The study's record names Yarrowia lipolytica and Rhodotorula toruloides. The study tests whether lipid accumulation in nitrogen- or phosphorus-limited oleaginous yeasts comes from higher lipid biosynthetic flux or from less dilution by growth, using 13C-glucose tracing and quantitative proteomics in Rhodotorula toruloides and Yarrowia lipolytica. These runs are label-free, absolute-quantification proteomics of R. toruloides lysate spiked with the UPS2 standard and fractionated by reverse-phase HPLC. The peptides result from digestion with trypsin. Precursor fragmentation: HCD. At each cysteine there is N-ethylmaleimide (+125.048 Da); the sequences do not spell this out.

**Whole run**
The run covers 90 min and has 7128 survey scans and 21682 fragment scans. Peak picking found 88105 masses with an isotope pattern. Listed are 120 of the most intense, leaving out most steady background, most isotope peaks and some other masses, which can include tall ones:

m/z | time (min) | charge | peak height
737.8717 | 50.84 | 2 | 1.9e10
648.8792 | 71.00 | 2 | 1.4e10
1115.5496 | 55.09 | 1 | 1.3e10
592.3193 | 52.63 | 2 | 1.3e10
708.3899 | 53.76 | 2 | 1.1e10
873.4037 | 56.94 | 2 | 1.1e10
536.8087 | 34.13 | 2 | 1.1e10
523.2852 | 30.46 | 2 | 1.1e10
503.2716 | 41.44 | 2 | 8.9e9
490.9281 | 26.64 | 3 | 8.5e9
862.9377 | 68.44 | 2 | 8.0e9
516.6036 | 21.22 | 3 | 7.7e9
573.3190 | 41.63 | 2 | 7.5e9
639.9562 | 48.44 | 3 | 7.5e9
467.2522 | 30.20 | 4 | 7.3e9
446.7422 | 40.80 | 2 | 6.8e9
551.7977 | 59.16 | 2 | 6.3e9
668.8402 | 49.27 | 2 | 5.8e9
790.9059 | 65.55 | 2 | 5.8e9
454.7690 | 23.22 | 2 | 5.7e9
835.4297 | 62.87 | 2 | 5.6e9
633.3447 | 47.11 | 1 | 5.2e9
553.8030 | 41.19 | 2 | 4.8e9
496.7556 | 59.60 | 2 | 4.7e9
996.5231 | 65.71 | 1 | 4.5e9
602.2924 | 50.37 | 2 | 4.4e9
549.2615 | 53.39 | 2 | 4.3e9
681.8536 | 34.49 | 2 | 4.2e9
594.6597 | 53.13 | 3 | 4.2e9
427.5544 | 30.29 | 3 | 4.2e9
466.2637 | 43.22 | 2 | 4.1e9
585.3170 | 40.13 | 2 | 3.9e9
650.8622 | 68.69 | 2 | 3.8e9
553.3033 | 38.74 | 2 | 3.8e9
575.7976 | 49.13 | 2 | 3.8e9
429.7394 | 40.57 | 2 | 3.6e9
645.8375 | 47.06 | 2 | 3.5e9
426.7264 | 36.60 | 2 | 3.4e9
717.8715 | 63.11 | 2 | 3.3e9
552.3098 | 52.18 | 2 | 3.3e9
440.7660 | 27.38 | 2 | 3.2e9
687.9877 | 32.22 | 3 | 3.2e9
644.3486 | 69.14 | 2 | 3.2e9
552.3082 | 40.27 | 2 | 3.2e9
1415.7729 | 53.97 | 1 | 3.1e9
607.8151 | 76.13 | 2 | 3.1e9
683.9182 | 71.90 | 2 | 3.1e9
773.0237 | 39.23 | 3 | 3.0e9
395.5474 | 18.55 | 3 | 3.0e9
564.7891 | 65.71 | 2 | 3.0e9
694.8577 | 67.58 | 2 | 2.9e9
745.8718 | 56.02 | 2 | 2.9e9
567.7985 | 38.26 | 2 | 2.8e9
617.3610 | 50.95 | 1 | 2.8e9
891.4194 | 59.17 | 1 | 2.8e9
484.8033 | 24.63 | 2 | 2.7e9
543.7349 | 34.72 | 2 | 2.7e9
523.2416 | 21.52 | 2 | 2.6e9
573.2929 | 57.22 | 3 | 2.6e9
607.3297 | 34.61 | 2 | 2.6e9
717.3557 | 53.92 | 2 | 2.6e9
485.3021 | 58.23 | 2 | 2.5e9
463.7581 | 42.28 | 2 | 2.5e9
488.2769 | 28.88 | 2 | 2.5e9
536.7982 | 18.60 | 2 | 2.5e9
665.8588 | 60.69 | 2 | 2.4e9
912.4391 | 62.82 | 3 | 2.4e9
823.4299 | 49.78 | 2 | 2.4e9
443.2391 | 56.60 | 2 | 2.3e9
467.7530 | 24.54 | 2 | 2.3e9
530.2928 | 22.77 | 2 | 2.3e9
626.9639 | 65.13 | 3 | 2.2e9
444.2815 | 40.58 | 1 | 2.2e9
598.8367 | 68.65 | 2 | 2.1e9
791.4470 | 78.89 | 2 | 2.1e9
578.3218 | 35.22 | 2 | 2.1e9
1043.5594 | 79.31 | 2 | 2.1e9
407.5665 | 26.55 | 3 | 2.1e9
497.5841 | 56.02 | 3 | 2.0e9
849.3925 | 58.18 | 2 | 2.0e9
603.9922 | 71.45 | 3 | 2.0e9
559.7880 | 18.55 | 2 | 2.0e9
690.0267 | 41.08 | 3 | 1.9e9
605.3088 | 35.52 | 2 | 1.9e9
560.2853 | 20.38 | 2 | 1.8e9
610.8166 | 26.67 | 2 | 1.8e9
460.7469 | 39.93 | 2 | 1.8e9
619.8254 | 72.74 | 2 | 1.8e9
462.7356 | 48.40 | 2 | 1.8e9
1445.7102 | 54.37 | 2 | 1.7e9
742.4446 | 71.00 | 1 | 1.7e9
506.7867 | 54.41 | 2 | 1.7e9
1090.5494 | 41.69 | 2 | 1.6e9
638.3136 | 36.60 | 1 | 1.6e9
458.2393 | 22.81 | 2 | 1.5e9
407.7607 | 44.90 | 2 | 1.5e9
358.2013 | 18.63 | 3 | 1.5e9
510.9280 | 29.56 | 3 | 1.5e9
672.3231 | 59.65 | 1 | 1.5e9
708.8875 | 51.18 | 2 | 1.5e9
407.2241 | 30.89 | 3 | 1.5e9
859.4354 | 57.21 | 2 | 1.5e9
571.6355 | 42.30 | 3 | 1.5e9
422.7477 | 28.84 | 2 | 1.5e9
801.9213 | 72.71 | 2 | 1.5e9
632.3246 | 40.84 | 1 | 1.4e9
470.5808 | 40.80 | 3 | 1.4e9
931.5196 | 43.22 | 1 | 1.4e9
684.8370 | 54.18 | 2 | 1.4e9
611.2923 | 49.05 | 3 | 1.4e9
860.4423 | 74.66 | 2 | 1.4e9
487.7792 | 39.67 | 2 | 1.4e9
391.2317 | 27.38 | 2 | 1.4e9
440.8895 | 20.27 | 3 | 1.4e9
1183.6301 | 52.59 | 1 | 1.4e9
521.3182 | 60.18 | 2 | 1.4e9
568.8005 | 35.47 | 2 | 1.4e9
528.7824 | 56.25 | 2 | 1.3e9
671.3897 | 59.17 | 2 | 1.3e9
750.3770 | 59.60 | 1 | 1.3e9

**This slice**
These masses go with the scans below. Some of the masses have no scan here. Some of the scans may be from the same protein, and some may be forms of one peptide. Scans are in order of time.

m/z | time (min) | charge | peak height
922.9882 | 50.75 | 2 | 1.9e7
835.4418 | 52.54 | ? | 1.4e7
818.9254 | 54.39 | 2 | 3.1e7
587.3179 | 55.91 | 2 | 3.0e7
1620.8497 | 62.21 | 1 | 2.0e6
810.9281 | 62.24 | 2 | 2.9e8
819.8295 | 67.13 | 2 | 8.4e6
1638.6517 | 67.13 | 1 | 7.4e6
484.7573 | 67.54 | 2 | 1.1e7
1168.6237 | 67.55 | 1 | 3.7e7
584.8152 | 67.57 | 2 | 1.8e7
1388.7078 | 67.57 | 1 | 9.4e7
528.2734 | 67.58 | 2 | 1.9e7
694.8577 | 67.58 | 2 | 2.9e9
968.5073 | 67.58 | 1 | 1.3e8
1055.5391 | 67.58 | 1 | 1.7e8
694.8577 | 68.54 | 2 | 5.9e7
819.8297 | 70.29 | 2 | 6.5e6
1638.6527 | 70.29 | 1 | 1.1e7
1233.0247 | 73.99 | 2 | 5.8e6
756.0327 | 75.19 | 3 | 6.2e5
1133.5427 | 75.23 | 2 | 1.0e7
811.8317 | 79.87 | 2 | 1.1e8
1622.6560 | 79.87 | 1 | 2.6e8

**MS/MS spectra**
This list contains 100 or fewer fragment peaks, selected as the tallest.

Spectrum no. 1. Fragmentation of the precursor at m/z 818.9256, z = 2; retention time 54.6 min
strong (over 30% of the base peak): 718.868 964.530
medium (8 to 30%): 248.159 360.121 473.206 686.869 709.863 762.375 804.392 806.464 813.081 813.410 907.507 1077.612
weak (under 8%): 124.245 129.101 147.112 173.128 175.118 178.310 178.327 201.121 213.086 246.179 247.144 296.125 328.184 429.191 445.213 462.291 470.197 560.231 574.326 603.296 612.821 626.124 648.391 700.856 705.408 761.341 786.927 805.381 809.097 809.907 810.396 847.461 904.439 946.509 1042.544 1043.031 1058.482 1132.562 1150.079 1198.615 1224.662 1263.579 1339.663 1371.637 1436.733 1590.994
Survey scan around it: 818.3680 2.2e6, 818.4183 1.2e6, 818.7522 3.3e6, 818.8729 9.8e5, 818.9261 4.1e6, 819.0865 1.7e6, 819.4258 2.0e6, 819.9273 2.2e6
Suggested sequence: LSPDM[+15.9949]LGTTGSVTITK
Probability: 99%
Could also be: none
Source protein: BY PROTMAP: gi|472586386|gb|EMS23914.1| protein of chaperonin Cpn60 family [Rhodosporidium toruloides NP11] gi|647397526|emb|CDR40603.1| RHTO0S05e05380g1_1 [Rhodosporidium toruloides] (FGENESH: predicted gene_12.79, A0A0K3CM67)
Assigned peaks: 129.101 (y1-H2O); 147.112 (y1); 173.128 (a2); 201.121 (b2); 213.086 (int(PD)); 248.159 (y2); 360.121 (int(PDM[+15.9949])); 462.291 (y4); 473.206 (int(PDM[+15.9949]L)); 560.231 (b5); 612.821 (y12 2+); 648.391 (y6); 686.869 (y14-CH4SO 2+); 705.408 (y7); 709.863 (y14-H2O 2+); 718.868 (y14 2+); 762.375 (y15 2+); 786.927 (parent-CH4SO 2+); 806.464 (y8); 809.907 (parent-H2O 2+); 907.507 (y9); 946.509 (y10-H2O); 964.530 (y10); 1058.482 (b11-H2O); 1077.612 (y11); 1224.662 (y12); 1339.663 (y13); 1436.733 (y14)

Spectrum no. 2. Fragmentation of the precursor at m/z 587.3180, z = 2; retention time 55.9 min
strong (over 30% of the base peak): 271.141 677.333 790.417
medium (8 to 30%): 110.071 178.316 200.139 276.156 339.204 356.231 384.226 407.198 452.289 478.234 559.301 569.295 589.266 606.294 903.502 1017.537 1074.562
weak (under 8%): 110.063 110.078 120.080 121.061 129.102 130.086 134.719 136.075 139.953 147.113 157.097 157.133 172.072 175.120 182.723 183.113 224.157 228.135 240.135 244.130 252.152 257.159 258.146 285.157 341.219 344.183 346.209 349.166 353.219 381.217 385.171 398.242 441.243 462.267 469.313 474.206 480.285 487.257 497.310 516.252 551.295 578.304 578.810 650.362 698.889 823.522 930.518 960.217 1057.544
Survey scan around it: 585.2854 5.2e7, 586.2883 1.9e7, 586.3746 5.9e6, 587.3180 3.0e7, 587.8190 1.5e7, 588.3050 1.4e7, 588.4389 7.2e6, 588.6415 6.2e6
Suggested sequence: VGNLIAQAMEK
Probability: 99%
Could also be: none
Source protein: BY PROTMAP: gi|472586386|gb|EMS23914.1| protein of chaperonin Cpn60 family [Rhodosporidium toruloides NP11] gi|647397526|emb|CDR40603.1| RHTO0S05e05380g1_1 [Rhodosporidium toruloides] (FGENESH: predicted gene_12.79, A0A0K3CM67)
Assigned peaks: 129.102 (a2); 130.086 (y1-NH3); 147.113 (y1); 157.097 (b2); 172.072 (int(GN)); 200.139 (int(NL-CO)); 228.135 (int(NL)); 258.146 (y2-H2O); 271.141 (b3); 276.156 (y2); 285.157 (int(GNL)); 341.219 (int(NLI)); 356.231 (a4); 384.226 (b4); 398.242 (int(GNLI)); 407.198 (y3); 469.313 (a5); 478.234 (y4); 480.285 (b5-NH3); 497.310 (b5); 578.810 (parent-NH3 2+); 589.266 (y5-NH3); 606.294 (y5); 677.333 (y6); 790.417 (y7); 903.502 (y8); 1017.537 (y9); 1057.544 (y10-NH3); 1074.562 (y10)

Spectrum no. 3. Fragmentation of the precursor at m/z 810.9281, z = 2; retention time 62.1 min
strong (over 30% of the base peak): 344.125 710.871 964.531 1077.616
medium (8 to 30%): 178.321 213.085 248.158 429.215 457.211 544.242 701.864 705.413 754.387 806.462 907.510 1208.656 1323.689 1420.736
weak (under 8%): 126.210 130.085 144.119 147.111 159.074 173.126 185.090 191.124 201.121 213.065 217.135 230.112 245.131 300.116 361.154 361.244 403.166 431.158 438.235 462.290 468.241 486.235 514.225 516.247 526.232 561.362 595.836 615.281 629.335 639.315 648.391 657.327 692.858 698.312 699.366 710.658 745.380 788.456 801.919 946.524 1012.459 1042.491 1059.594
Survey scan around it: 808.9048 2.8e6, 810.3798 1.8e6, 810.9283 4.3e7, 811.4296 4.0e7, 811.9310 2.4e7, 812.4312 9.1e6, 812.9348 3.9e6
Against scan 1, the neutral mass is about 16.00 Da lighter. Recurring here: that scan's y2, y4, y6, y7, y8, y9, y10 and y11. Shifted by that mass, divided by the ion's charge: scan 1's b5 to 544.242, y12 to 1208.656, y13 to 1323.689, y14 to 1420.736, y14 2+ to 710.871.
Suggested sequence: LSPDMLGTTGSVTITK
Probability: 99%
Could also be: none
Source protein: BY PROTMAP: gi|472586386|gb|EMS23914.1| protein of chaperonin Cpn60 family [Rhodosporidium toruloides NP11] gi|647397526|emb|CDR40603.1| RHTO0S05e05380g1_1 [Rhodosporidium toruloides] (FGENESH: predicted gene_12.79, A0A0K3CM67)
Assigned peaks: 130.085 (y1-NH3); 147.111 (y1); 159.074 (int(GT)); 173.126 (a2); 185.090 (int(SP)); 201.121 (b2); 213.085 (int(PD)); 217.135 (int(ML-CO)); 245.131 (int(ML)); 248.158 (y2); 300.116 (int(SPD)); 344.125 (int(PDM)); 361.244 (y3); 431.158 (int(SPDM)); 457.211 (int(PDML)); 462.290 (y4); 516.247 (a5); 526.232 (b5-H2O); 544.242 (b5); 561.362 (y5); 615.281 (int(PDMLGT)); 629.335 (a6); 639.315 (b6-H2O); 648.391 (y6); 657.327 (b6); 701.864 (y14-H2O 2+); 705.413 (y7); 710.871 (y14 2+); 745.380 (y15-H2O 2+); 754.387 (y15 2+); 788.456 (y8-H2O); 801.919 (parent-H2O 2+); 806.462 (y8); 907.510 (y9); 946.524 (y10-H2O); 964.531 (y10); 1042.491 (b11-H2O); 1059.594 (y11-H2O); 1077.616 (y11); 1208.656 (y12); 1323.689 (y13); 1420.736 (y14)

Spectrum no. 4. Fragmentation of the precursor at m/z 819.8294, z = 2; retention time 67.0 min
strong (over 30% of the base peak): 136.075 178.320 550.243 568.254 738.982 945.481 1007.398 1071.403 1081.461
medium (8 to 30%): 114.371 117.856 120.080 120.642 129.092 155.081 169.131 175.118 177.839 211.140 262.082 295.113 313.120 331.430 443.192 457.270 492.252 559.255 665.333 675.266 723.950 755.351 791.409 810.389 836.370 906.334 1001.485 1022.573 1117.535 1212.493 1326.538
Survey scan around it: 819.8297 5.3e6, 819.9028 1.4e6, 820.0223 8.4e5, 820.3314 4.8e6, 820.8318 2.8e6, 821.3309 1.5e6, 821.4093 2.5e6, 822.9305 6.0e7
Suggested sequence: GPAPGGMPGGGMGGMGGM[+15.9949]F
Probability: 90%
Could also be: none
Source protein: BY PROTMAP: gi|472586386|gb|EMS23914.1| protein of chaperonin Cpn60 family [Rhodosporidium toruloides NP11] gi|647397526|emb|CDR40603.1| RHTO0S05e05380g1_1 [Rhodosporidium toruloides] (FGENESH: predicted gene_12.79, A0A0K3CM67)
Assigned peaks: 120.080 (immonium F); 155.081 (b2); 313.120 (y2); 550.243 (b7-H2O); 568.254 (b7); 836.370 (b11); 1071.403 (y12); 1081.461 (b14); 1212.493 (b15); 1326.538 (b17)

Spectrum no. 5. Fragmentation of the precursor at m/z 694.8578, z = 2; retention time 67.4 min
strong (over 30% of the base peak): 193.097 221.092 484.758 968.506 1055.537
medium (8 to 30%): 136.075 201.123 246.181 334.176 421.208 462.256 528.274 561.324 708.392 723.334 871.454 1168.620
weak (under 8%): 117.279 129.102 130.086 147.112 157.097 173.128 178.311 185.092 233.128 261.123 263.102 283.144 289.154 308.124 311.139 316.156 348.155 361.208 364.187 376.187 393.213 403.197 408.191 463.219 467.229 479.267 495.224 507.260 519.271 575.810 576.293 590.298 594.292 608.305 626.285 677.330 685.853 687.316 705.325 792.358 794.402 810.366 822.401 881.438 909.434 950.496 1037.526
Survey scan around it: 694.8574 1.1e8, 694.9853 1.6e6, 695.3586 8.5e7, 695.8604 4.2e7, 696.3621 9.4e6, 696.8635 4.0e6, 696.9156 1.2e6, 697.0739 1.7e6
Suggested sequence: GYISPYFVTDVK
Probability: 99%
Could also be: none
Source protein: BY PROTMAP: gi|472586386|gb|EMS23914.1| protein of chaperonin Cpn60 family [Rhodosporidium toruloides NP11] gi|647397526|emb|CDR40603.1| RHTO0S05e05380g1_1 [Rhodosporidium toruloides] (FGENESH: predicted gene_12.79, A0A0K3CM67)
Assigned peaks: 129.102 (y1-H2O); 130.086 (y1-NH3); 136.075 (immonium Y); 147.112 (y1); 157.097 (int(SP-CO)); 173.128 (int(IS-CO)); 185.092 (int(SP)); 193.097 (a2); 201.123 (int(IS)); 221.092 (b2); 233.128 (int(PY-CO)); 246.181 (y2); 261.123 (int(PY)); 283.144 (int(YF-CO)); 311.139 (int(YF)); 334.176 (b3); 348.155 (int(SPY)); 361.208 (y3); 364.187 (int(YIS)); 393.213 (a4); 403.197 (b4-H2O); 408.191 (int(PYF)); 421.208 (b4); 462.256 (y4); 463.219 (int(FVTD)); 484.758 (y8 2+); 495.224 (int(SPYF)); 507.260 (int(PYFV)); 519.271 (y9-H2O 2+); 528.274 (y9 2+); 561.324 (y5); 575.810 (y10-H2O 2+); 608.305 (int(PYFVT)); 685.853 (parent-H2O 2+); 708.392 (y6); 723.334 (int(PYFVTD)); 871.454 (y7); 950.496 (y8-H2O); 968.506 (y8); 1037.526 (y9-H2O); 1055.537 (y9); 1168.620 (y10)

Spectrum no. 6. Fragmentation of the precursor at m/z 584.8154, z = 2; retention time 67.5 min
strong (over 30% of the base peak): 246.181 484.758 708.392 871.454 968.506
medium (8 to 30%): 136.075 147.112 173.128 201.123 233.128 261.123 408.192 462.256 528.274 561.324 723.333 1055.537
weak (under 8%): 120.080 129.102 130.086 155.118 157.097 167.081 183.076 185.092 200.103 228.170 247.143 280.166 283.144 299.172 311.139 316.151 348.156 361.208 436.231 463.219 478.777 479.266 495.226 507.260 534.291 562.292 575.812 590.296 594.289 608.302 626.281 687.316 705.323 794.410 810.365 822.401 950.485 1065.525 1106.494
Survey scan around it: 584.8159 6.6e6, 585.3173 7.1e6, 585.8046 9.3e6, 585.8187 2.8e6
Compared with scan 5, this peptide measures about 220.08 Da lighter. The two peak together, so the shorter may have broken off the longer in the ion source. Recurring here: scan 5's y4, y5, y6, y7, y8, y8 2+, y9 and y9 2+. Moved by the same mass: scan 5's b4 to 201.123 (b2 here).
Suggested sequence: ISPYFVTDVK
Probability: 99%
Could also be: none
Source protein: BY PROTMAP: gi|472586386|gb|EMS23914.1| protein of chaperonin Cpn60 family [Rhodosporidium toruloides NP11] gi|647397526|emb|CDR40603.1| RHTO0S05e05380g1_1 [Rhodosporidium toruloides] (FGENESH: predicted gene_12.79, A0A0K3CM67)
Assigned peaks: 120.080 (immonium F); 129.102 (y1-H2O); 130.086 (y1-NH3); 136.075 (immonium Y); 147.112 (y1); 157.097 (int(SP-CO)); 167.081 (int(SP-H2O)); 173.128 (a2); 185.092 (int(SP)); 201.123 (b2); 228.170 (y2-H2O); 233.128 (int(PY-CO)); 246.181 (y2); 247.143 (int(FV)); 261.123 (int(PY)); 280.166 (b3-H2O); 283.144 (int(YF-CO)); 311.139 (int(YF)); 316.151 (int(VTD)); 348.156 (int(SPY)); 361.208 (y3); 408.192 (int(PYF)); 436.231 (y7 2+); 462.256 (y4); 463.219 (int(FVTD)); 484.758 (y8 2+); 495.226 (int(SPYF)); 507.260 (int(PYFV)); 528.274 (y9 2+); 561.324 (y5); 575.812 (parent-H2O 2+); 590.296 (b5-H2O); 608.302 (b5); 708.392 (y6); 723.333 (int(PYFVTD)); 871.454 (y7); 968.506 (y8); 1055.537 (y9)

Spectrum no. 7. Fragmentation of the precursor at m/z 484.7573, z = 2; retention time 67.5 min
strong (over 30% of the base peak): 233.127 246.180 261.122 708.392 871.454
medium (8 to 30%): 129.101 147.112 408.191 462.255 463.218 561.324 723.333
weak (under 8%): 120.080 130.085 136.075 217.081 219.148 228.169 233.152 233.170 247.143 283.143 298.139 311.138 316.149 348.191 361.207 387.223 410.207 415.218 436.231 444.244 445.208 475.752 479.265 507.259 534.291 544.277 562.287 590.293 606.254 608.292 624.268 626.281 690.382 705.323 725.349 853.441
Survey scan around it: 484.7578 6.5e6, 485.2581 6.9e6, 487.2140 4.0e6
Against scan 6, the neutral mass is about 200.12 Da lighter. The two peak together, so the shorter may have broken off the longer in the ion source. The peaks in common include that scan's y1, y2, y3, y4, y5, y6, y7 and y7 2+. Moved by the same mass: that scan's b5 to 408.191 (b3 here).
Suggested sequence: PYFVTDVK
Probability: 99%
Could also be: none
Source protein: BY PROTMAP: gi|472586386|gb|EMS23914.1| protein of chaperonin Cpn60 family [Rhodosporidium toruloides NP11] gi|647397526|emb|CDR40603.1| RHTO0S05e05380g1_1 [Rhodosporidium toruloides] (FGENESH: predicted gene_12.79, A0A0K3CM67)
Assigned peaks: 120.080 (immonium F); 129.101 (y1-H2O); 130.085 (y1-NH3); 136.075 (immonium Y); 147.112 (y1); 217.081 (int(TD)); 219.148 (int(FV-CO)); 228.169 (y2-H2O); 233.127 (a2); 246.180 (y2); 247.143 (int(FV)); 261.122 (b2); 283.143 (int(YF-CO)); 298.139 (int(VTD-H2O)); 311.138 (int(YF)); 316.149 (int(VTD)); 348.191 (int(FVT)); 361.207 (y3); 408.191 (b3); 410.207 (int(YFV)); 415.218 (int(VTDV)); 436.231 (y7 2+); 444.244 (y4-H2O); 462.255 (y4); 463.218 (int(FVTD)); 475.752 (parent-H2O 2+); 479.265 (a4); 507.259 (b4); 561.324 (y5); 590.293 (b5-H2O); 690.382 (y6-H2O); 705.323 (b6-H2O); 708.392 (y6); 723.333 (b6); 853.441 (y7-H2O); 871.454 (y7)

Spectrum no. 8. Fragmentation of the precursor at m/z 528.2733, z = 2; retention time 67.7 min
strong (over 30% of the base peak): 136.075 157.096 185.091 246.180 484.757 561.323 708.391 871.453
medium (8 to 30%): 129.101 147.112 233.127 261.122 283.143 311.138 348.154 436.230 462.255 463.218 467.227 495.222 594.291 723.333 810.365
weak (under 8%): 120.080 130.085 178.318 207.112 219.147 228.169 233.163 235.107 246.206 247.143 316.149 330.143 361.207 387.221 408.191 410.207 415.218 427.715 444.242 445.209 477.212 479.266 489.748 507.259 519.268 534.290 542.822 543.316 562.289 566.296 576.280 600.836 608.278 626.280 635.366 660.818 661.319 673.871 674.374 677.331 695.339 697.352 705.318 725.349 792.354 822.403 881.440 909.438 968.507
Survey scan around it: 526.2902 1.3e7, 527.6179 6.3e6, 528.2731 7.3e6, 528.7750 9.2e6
Relative to scan 7, the neutral mass is about 87.03 Da heavier. Shared peaks include that scan's y1, y2, y3, y4, y5, y6, y7 and y7 2+. Shifted by that mass: that scan's b2 to 348.154 (b3 here), b3 to 495.222 (b4 here), b4 to 594.291 (b5 here), b6 to 810.365 (b7 here).
Suggested sequence: SPYFVTDVK
Probability: 99%
Could also be: none
Source protein: BY PROTMAP: gi|472586386|gb|EMS23914.1| protein of chaperonin Cpn60 family [Rhodosporidium toruloides NP11] gi|647397526|emb|CDR40603.1| RHTO0S05e05380g1_1 [Rhodosporidium toruloides] (FGENESH: predicted gene_12.79, A0A0K3CM67)
Assigned peaks: 120.080 (immonium F); 129.101 (y1-H2O); 130.085 (y1-NH3); 136.075 (immonium Y); 147.112 (y1); 157.096 (a2); 185.091 (b2); 219.147 (int(FV-CO)); 228.169 (y2-H2O); 233.127 (int(PY-CO)); 246.180 (y2); 247.143 (int(FV)); 261.122 (int(PY)); 283.143 (int(YF-CO)); 311.138 (int(YF)); 316.149 (int(VTD)); 330.143 (b3-H2O); 348.154 (b3); 361.207 (y3); 408.191 (int(PYF)); 410.207 (int(YFV)); 415.218 (int(VTDV)); 427.715 (y7-NH3 2+); 436.230 (y7 2+); 444.242 (y4-H2O); 462.255 (y4); 463.218 (int(FVTD)); 467.227 (a4); 477.212 (b4-H2O); 484.757 (y8 2+); 495.222 (b4); 507.259 (int(PYFV)); 519.268 (parent-H2O 2+); 543.316 (y5-H2O); 561.323 (y5); 566.296 (a5); 576.280 (b5-H2O); 594.291 (b5); 677.331 (b6-H2O); 695.339 (b6); 708.391 (y6); 723.333 (int(PYFVTD)); 792.354 (b7-H2O); 810.365 (b7); 871.453 (y7); 881.440 (a8); 909.438 (b8); 968.507 (y8)

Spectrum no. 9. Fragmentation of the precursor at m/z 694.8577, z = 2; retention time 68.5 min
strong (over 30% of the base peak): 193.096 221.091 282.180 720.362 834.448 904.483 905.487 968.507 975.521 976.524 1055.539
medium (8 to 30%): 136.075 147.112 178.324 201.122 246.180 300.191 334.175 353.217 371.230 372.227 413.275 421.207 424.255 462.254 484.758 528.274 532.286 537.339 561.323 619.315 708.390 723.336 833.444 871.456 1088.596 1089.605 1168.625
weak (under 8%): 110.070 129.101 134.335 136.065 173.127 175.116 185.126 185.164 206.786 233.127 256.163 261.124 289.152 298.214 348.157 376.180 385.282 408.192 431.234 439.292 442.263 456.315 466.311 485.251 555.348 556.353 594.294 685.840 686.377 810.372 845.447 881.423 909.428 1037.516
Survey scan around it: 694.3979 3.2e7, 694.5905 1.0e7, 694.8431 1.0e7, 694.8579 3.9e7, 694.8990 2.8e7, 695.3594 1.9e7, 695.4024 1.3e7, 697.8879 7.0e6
The same precursor as scan 5. Shared peaks include that scan's y5, y6, y7, y8, y8 2+, y9, y9 2+ and y10.
Suggested sequence: GYISPYFVTDVK
Probability: 99%
Could also be: none
Source protein: BY PROTMAP: gi|472586386|gb|EMS23914.1| protein of chaperonin Cpn60 family [Rhodosporidium toruloides NP11] gi|647397526|emb|CDR40603.1| RHTO0S05e05380g1_1 [Rhodosporidium toruloides] (FGENESH: predicted gene_12.79, A0A0K3CM67)
Assigned peaks: 129.101 (y1-H2O); 136.075 (immonium Y); 147.112 (y1); 193.096 (a2); 221.091 (b2); 233.127 (int(PY-CO)); 246.180 (y2); 261.124 (int(PY)); 334.175 (b3); 348.157 (int(SPY)); 408.192 (int(PYF)); 421.207 (b4); 462.254 (y4); 484.758 (y8 2+); 528.274 (y9 2+); 561.323 (y5); 708.390 (y6); 723.336 (int(PYFVTD)); 810.372 (b7-H2O); 871.456 (y7); 968.507 (y8); 1037.516 (y9-H2O); 1055.539 (y9); 1168.625 (y10)
Another precursor seems to contribute: LSVLAAITSTQQR, 2+, precursor 694.40. Ions: 175.116 (y1); 201.122 (b2); 300.191 (b3); 413.275 (b4); 431.234 (y3); 532.286 (y4); 555.348 (b6); 619.315 (y5); 720.362 (y6); 833.444 (y7); 904.483 (y8); 975.521 (y9); 1088.596 (y10)

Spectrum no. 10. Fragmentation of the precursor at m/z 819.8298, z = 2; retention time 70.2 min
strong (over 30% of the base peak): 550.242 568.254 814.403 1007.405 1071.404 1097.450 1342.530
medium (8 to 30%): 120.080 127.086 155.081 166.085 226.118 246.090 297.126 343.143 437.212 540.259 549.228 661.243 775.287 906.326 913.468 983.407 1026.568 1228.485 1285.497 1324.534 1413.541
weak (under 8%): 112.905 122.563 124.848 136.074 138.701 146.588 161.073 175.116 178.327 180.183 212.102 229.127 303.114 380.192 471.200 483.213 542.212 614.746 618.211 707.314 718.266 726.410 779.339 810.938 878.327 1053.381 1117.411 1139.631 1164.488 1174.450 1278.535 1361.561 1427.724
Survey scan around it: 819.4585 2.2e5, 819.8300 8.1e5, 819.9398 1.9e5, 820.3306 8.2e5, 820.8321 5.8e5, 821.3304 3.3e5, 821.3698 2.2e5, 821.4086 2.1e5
The same precursor as scan 4, but 3 min later. A modification may sit on another residue here, which would move the fragments between the two sites. Shared peaks include that scan's b2, b7 and y12.
Suggested sequence: GPAPGGMPGGGM[+15.9949]GGMGGMF
Probability: 98%
Could also be: none
Source protein: BY PROTMAP: gi|472586386|gb|EMS23914.1| protein of chaperonin Cpn60 family [Rhodosporidium toruloides NP11] gi|647397526|emb|CDR40603.1| RHTO0S05e05380g1_1 [Rhodosporidium toruloides] (FGENESH: predicted gene_12.79, A0A0K3CM67)
Assigned peaks: 120.080 (immonium F); 127.086 (a2); 155.081 (b2); 166.085 (y1); 212.102 (int(PGG)); 226.118 (b3); 246.090 (int(GGM)); 297.126 (y2); 343.143 (int(PGGM)); 380.192 (b5); 437.212 (b6); 540.259 (a7); 542.212 (y5); 550.242 (b7-H2O); 568.254 (b7); 779.339 (b10); 983.407 (b12); 1007.405 (y12-CH4SO); 1071.404 (y12); 1097.450 (b14); 1164.488 (b15-CH4SO); 1228.485 (b15); 1278.535 (b17-CH4SO); 1285.497 (b16); 1324.534 (b17-H2O); 1342.530 (b17); 1413.541 (y16)

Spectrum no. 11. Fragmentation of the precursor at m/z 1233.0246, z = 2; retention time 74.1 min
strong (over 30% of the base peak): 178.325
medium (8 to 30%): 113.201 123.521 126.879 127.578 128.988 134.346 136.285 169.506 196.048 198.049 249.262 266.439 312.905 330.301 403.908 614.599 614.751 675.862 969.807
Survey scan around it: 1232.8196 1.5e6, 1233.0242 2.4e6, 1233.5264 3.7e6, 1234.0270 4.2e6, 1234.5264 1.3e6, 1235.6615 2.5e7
Suggested sequence: unidentified

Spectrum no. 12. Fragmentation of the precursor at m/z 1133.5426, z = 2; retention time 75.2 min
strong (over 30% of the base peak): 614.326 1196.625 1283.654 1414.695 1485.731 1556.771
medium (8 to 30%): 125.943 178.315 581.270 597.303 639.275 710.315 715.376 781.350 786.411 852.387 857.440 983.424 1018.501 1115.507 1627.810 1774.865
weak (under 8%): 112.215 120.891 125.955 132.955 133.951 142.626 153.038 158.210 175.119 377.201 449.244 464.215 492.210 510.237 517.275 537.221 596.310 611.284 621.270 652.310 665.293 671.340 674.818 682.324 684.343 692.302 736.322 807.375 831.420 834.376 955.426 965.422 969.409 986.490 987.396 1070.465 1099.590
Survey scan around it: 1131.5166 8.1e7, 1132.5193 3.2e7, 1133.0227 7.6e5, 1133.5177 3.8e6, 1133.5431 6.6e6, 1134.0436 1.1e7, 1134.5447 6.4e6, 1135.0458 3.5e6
Suggested sequence: AAEGYFAAAMSPIEAATPPSSAR
Probability: 99%
Could also be: none
Source protein: BY PROTMAP: gi|472585499|gb|EMS23053.1| HSP20-like chaperone domain protein [Rhodosporidium toruloides NP11] gi|647399387|emb|CDR44125.1| RHTO0S09e00144g1_1 [Rhodosporidium toruloides] (FGENESH: predicted gene_11.334, A0A0K3CMR5)
Assigned peaks: 175.119 (y1); 464.215 (a5); 492.210 (b5); 517.275 (y5); 596.310 (y6-H2O); 597.303 (y6-NH3); 611.284 (a6); 614.326 (y6); 621.270 (b6-H2O); 639.275 (b6); 692.302 (b7-H2O); 710.315 (b7); 715.376 (y7); 781.350 (b8); 786.411 (y8); 834.376 (b9-H2O); 852.387 (b9); 857.440 (y9); 955.426 (a10); 965.422 (b10-H2O); 983.424 (b10); 986.490 (y10); 1070.465 (b11); 1196.625 (y12); 1283.654 (y13); 1414.695 (y14); 1485.731 (y15); 1556.771 (y16); 1627.810 (y17); 1774.865 (y18)

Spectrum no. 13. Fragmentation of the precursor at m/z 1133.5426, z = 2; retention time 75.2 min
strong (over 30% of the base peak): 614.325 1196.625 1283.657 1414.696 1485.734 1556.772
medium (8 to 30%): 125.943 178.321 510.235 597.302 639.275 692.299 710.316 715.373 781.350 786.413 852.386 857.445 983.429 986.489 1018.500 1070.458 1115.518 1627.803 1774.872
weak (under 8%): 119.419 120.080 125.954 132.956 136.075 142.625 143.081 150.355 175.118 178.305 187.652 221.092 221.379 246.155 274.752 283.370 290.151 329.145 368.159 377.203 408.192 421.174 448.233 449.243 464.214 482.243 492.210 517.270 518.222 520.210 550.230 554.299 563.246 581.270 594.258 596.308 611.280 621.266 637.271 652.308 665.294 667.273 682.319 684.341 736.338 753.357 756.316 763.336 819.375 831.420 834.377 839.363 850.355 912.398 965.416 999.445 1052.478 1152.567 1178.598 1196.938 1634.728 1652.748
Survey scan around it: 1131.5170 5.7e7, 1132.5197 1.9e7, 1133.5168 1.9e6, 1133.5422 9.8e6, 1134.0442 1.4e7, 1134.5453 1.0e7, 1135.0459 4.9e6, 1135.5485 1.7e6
The same precursor as scan 12 and at about the same time. The peaks in common include scan 12's y10, y12, y13, y14, y15, y16, y17 and y18.
Suggested sequence: AAEGYFAAAMSPIEAATPPSSAR
Probability: 99%
Could also be: none
Source protein: BY PROTMAP: gi|472585499|gb|EMS23053.1| HSP20-like chaperone domain protein [Rhodosporidium toruloides NP11] gi|647399387|emb|CDR44125.1| RHTO0S09e00144g1_1 [Rhodosporidium toruloides] (FGENESH: predicted gene_11.334, A0A0K3CMR5)
Assigned peaks: 120.080 (immonium F); 136.075 (immonium Y); 143.081 (b2); 175.118 (y1); 221.092 (int(GY)); 246.155 (y2); 290.151 (int(FAA)); 329.145 (b4); 368.159 (int(GYF)); 421.174 (int(AEGY)); 464.214 (a5); 492.210 (b5); 517.270 (y5); 596.308 (y6-H2O); 597.302 (y6-NH3); 611.280 (a6); 614.325 (y6); 621.266 (b6-H2O); 639.275 (b6); 682.319 (a7); 692.299 (b7-H2O); 710.316 (b7); 715.373 (y7); 753.357 (a8); 763.336 (b8-H2O); 781.350 (b8); 786.413 (y8); 834.377 (b9-H2O); 852.386 (b9); 857.445 (y9); 965.416 (b10-H2O); 983.429 (b10); 986.489 (y10); 1070.458 (b11); 1196.625 (y12); 1283.657 (y13); 1414.696 (y14); 1485.734 (y15); 1556.772 (y16); 1627.803 (y17); 1652.748 (b17); 1774.872 (y18)

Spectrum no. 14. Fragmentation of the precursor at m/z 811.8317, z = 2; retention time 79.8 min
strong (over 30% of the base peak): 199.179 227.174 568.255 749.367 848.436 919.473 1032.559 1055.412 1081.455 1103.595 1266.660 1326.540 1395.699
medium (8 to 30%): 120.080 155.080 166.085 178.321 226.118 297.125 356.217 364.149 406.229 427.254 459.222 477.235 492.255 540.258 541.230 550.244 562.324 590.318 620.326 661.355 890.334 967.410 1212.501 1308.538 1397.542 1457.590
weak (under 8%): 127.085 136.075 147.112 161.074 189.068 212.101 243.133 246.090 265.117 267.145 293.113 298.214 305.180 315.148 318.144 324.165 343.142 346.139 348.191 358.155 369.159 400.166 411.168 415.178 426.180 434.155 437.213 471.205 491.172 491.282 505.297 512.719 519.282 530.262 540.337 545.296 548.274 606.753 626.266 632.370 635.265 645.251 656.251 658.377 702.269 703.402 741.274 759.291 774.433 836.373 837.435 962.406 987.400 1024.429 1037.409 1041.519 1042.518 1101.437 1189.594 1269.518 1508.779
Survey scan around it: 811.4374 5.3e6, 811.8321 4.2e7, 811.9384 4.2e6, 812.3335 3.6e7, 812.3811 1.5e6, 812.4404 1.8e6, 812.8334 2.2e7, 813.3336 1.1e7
Compared with scan 4, this peptide measures about 16.00 Da lighter. Recurring here: that scan's b2, b7, b11, b14, b15 and b17. Shifted by that mass: scan 4's y2 to 297.125, y12 to 1055.412.
Suggested sequence: GPAPGGMPGGGMGGMGGMF
Probability: 95%
Could also be: none
Source protein: BY PROTMAP: gi|472586386|gb|EMS23914.1| protein of chaperonin Cpn60 family [Rhodosporidium toruloides NP11] gi|647397526|emb|CDR40603.1| RHTO0S05e05380g1_1 [Rhodosporidium toruloides] (FGENESH: predicted gene_12.79, A0A0K3CM67)
Assigned peaks: 120.080 (immonium F); 127.085 (a2); 155.080 (b2); 166.085 (y1); 212.101 (int(PGG)); 226.118 (b3); 246.090 (int(GGM)); 297.125 (y2); 343.142 (int(PGGM)); 400.166 (int(PGGGM)); 411.168 (y4); 437.213 (b6); 540.258 (a7); 550.244 (b7-H2O); 568.255 (b7); 656.251 (y7); 836.373 (b11); 967.410 (b12); 1024.429 (b13); 1055.412 (y12); 1081.455 (b14); 1212.501 (b15); 1269.518 (b16); 1308.538 (b17-H2O); 1326.540 (b17); 1397.542 (y16); 1457.590 (b18)

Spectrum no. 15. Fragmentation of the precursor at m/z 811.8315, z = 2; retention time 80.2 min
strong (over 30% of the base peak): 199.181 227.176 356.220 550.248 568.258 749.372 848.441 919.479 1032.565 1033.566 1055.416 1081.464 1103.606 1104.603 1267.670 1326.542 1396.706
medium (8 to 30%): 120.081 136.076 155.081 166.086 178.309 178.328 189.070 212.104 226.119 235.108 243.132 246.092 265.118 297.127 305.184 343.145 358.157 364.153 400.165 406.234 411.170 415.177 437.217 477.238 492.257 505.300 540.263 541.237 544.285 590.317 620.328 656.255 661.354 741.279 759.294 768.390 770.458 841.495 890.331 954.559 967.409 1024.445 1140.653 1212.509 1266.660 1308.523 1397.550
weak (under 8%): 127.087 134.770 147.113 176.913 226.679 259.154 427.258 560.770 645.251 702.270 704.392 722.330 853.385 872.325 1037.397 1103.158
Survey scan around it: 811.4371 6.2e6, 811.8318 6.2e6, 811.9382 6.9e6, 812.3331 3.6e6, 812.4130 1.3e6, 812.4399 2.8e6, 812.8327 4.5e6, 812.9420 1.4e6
The same precursor as scan 14 and at about the same time. Shared peaks include that scan's b15, b17, y1, y2, y4, y7, y12 and y16.
Suggested sequence: GPAPGGMPGGGMGGMGGMF
Probability: 99%
Could also be: none
Source protein: BY PROTMAP: gi|472586386|gb|EMS23914.1| protein of chaperonin Cpn60 family [Rhodosporidium toruloides NP11] gi|647397526|emb|CDR40603.1| RHTO0S05e05380g1_1 [Rhodosporidium toruloides] (FGENESH: predicted gene_12.79, A0A0K3CM67)
Assigned peaks: 120.081 (immonium F); 127.087 (a2); 155.081 (b2); 166.086 (y1); 212.104 (int(PGG)); 226.119 (b3); 246.092 (int(GGM)); 297.127 (y2); 343.145 (int(PGGM)); 400.165 (int(PGGGM)); 411.170 (y4); 437.217 (b6); 540.263 (a7); 550.248 (b7-H2O); 568.258 (b7); 656.255 (y7); 722.330 (b9); 967.409 (b12); 1024.445 (b13); 1055.416 (y12); 1081.464 (b14); 1212.509 (b15); 1308.523 (b17-H2O); 1326.542 (b17); 1397.550 (y16)
Another precursor seems to contribute: LLEYALAVEDVTSAK, 2+, precursor 811.44. Ions: 147.113 (y1); 227.176 (b2); 305.184 (y3); 356.220 (b3); 505.300 (y5); 590.317 (b5); 620.328 (y6); 749.372 (y7); 848.441 (y8); 919.479 (y9); 1032.565 (y10); 1266.660 (y12)

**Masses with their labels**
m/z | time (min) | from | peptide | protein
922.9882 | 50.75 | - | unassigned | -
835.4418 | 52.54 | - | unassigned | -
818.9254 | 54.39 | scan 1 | LSPDM[+15.9949]LGTTGSVTITK | BY PROTMAP: gi|472586386|gb|EMS23914.1| protein of chaperonin Cpn60 family [Rhodosporidium toruloides NP11] gi|647397526|emb|CDR40603.1| RHTO0S05e05380g1_1 [Rhodosporidium toruloides] (A0A0K3CM67)
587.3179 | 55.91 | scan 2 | VGNLIAQAMEK | BY PROTMAP: gi|472586386|gb|EMS23914.1| protein of chaperonin Cpn60 family [Rhodosporidium toruloides NP11] gi|647397526|emb|CDR40603.1| RHTO0S05e05380g1_1 [Rhodosporidium toruloides] (A0A0K3CM67)
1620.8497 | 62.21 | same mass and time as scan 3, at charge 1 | LSPDMLGTTGSVTITK | BY PROTMAP: gi|472586386|gb|EMS23914.1| protein of chaperonin Cpn60 family [Rhodosporidium toruloides NP11] gi|647397526|emb|CDR40603.1| RHTO0S05e05380g1_1 [Rhodosporidium toruloides] (A0A0K3CM67)
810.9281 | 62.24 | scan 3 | LSPDMLGTTGSVTITK | BY PROTMAP: gi|472586386|gb|EMS23914.1| protein of chaperonin Cpn60 family [Rhodosporidium toruloides NP11] gi|647397526|emb|CDR40603.1| RHTO0S05e05380g1_1 [Rhodosporidium toruloides] (A0A0K3CM67)
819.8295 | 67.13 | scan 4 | GPAPGGMPGGGMGGMGGM[+15.9949]F | BY PROTMAP: gi|472586386|gb|EMS23914.1| protein of chaperonin Cpn60 family [Rhodosporidium toruloides NP11] gi|647397526|emb|CDR40603.1| RHTO0S05e05380g1_1 [Rhodosporidium toruloides] (A0A0K3CM67)
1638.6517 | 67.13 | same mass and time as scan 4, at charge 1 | GPAPGGMPGGGMGGMGGM[+15.9949]F | BY PROTMAP: gi|472586386|gb|EMS23914.1| protein of chaperonin Cpn60 family [Rhodosporidium toruloides NP11] gi|647397526|emb|CDR40603.1| RHTO0S05e05380g1_1 [Rhodosporidium toruloides] (A0A0K3CM67)
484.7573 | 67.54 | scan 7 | PYFVTDVK | BY PROTMAP: gi|472586386|gb|EMS23914.1| protein of chaperonin Cpn60 family [Rhodosporidium toruloides NP11] gi|647397526|emb|CDR40603.1| RHTO0S05e05380g1_1 [Rhodosporidium toruloides] (A0A0K3CM67)
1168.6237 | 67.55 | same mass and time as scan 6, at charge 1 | ISPYFVTDVK | BY PROTMAP: gi|472586386|gb|EMS23914.1| protein of chaperonin Cpn60 family [Rhodosporidium toruloides NP11] gi|647397526|emb|CDR40603.1| RHTO0S05e05380g1_1 [Rhodosporidium toruloides] (A0A0K3CM67)
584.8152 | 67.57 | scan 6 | ISPYFVTDVK | BY PROTMAP: gi|472586386|gb|EMS23914.1| protein of chaperonin Cpn60 family [Rhodosporidium toruloides NP11] gi|647397526|emb|CDR40603.1| RHTO0S05e05380g1_1 [Rhodosporidium toruloides] (A0A0K3CM67)
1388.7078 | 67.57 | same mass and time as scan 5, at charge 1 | GYISPYFVTDVK | BY PROTMAP: gi|472586386|gb|EMS23914.1| protein of chaperonin Cpn60 family [Rhodosporidium toruloides NP11] gi|647397526|emb|CDR40603.1| RHTO0S05e05380g1_1 [Rhodosporidium toruloides] (A0A0K3CM67)
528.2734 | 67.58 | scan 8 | SPYFVTDVK | BY PROTMAP: gi|472586386|gb|EMS23914.1| protein of chaperonin Cpn60 family [Rhodosporidium toruloides NP11] gi|647397526|emb|CDR40603.1| RHTO0S05e05380g1_1 [Rhodosporidium toruloides] (A0A0K3CM67)
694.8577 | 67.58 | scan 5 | GYISPYFVTDVK | BY PROTMAP: gi|472586386|gb|EMS23914.1| protein of chaperonin Cpn60 family [Rhodosporidium toruloides NP11] gi|647397526|emb|CDR40603.1| RHTO0S05e05380g1_1 [Rhodosporidium toruloides] (A0A0K3CM67)
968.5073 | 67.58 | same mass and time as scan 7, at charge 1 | PYFVTDVK | BY PROTMAP: gi|472586386|gb|EMS23914.1| protein of chaperonin Cpn60 family [Rhodosporidium toruloides NP11] gi|647397526|emb|CDR40603.1| RHTO0S05e05380g1_1 [Rhodosporidium toruloides] (A0A0K3CM67)
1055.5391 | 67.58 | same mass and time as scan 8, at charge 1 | SPYFVTDVK | BY PROTMAP: gi|472586386|gb|EMS23914.1| protein of chaperonin Cpn60 family [Rhodosporidium toruloides NP11] gi|647397526|emb|CDR40603.1| RHTO0S05e05380g1_1 [Rhodosporidium toruloides] (A0A0K3CM67)
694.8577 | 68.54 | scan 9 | GYISPYFVTDVK | BY PROTMAP: gi|472586386|gb|EMS23914.1| protein of chaperonin Cpn60 family [Rhodosporidium toruloides NP11] gi|647397526|emb|CDR40603.1| RHTO0S05e05380g1_1 [Rhodosporidium toruloides] (A0A0K3CM67)
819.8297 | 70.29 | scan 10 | GPAPGGMPGGGM[+15.9949]GGMGGMF | BY PROTMAP: gi|472586386|gb|EMS23914.1| protein of chaperonin Cpn60 family [Rhodosporidium toruloides NP11] gi|647397526|emb|CDR40603.1| RHTO0S05e05380g1_1 [Rhodosporidium toruloides] (A0A0K3CM67)
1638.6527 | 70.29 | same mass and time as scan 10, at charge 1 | GPAPGGMPGGGM[+15.9949]GGMGGMF | BY PROTMAP: gi|472586386|gb|EMS23914.1| protein of chaperonin Cpn60 family [Rhodosporidium toruloides NP11] gi|647397526|emb|CDR40603.1| RHTO0S05e05380g1_1 [Rhodosporidium toruloides] (A0A0K3CM67)
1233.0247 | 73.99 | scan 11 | unassigned | -
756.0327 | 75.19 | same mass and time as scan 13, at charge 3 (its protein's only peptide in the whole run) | AAEGYFAAAMSPIEAATPPSSAR | BY PROTMAP: gi|472585499|gb|EMS23053.1| HSP20-like chaperone domain protein [Rhodosporidium toruloides NP11] gi|647399387|emb|CDR44125.1| RHTO0S09e00144g1_1 [Rhodosporidium toruloides] (A0A0K3CMR5) (rests on one peptide)
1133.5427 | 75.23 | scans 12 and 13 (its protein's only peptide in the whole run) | AAEGYFAAAMSPIEAATPPSSAR | BY PROTMAP: gi|472585499|gb|EMS23053.1| HSP20-like chaperone domain protein [Rhodosporidium toruloides NP11] gi|647399387|emb|CDR44125.1| RHTO0S09e00144g1_1 [Rhodosporidium toruloides] (A0A0K3CMR5) (rests on one peptide)
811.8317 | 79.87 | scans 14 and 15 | GPAPGGMPGGGMGGMGGMF | BY PROTMAP: gi|472586386|gb|EMS23914.1| protein of chaperonin Cpn60 family [Rhodosporidium toruloides NP11] gi|647397526|emb|CDR40603.1| RHTO0S05e05380g1_1 [Rhodosporidium toruloides] (A0A0K3CM67)
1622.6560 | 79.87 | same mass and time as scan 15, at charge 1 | GPAPGGMPGGGMGGMGGMF | BY PROTMAP: gi|472586386|gb|EMS23914.1| protein of chaperonin Cpn60 family [Rhodosporidium toruloides NP11] gi|647397526|emb|CDR40603.1| RHTO0S05e05380g1_1 [Rhodosporidium toruloides] (A0A0K3CM67)

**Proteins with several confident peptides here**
- Scans 1, 2, 3, 4, 5, 6, 7, 8, 9, 10, 14 and 15: 7 peptides of BY PROTMAP: gi|472586386|gb|EMS23914.1| protein of chaperonin Cpn60 family [Rhodosporidium toruloides NP11] gi|647397526|emb|CDR40603.1| RHTO0S05e05380g1_1 [Rhodosporidium toruloides] (FGENESH: predicted gene_12.79, A0A0K3CM67). These scans cover residues 181-191, 221-232, 335-350 and 557-575 of its 575 residues.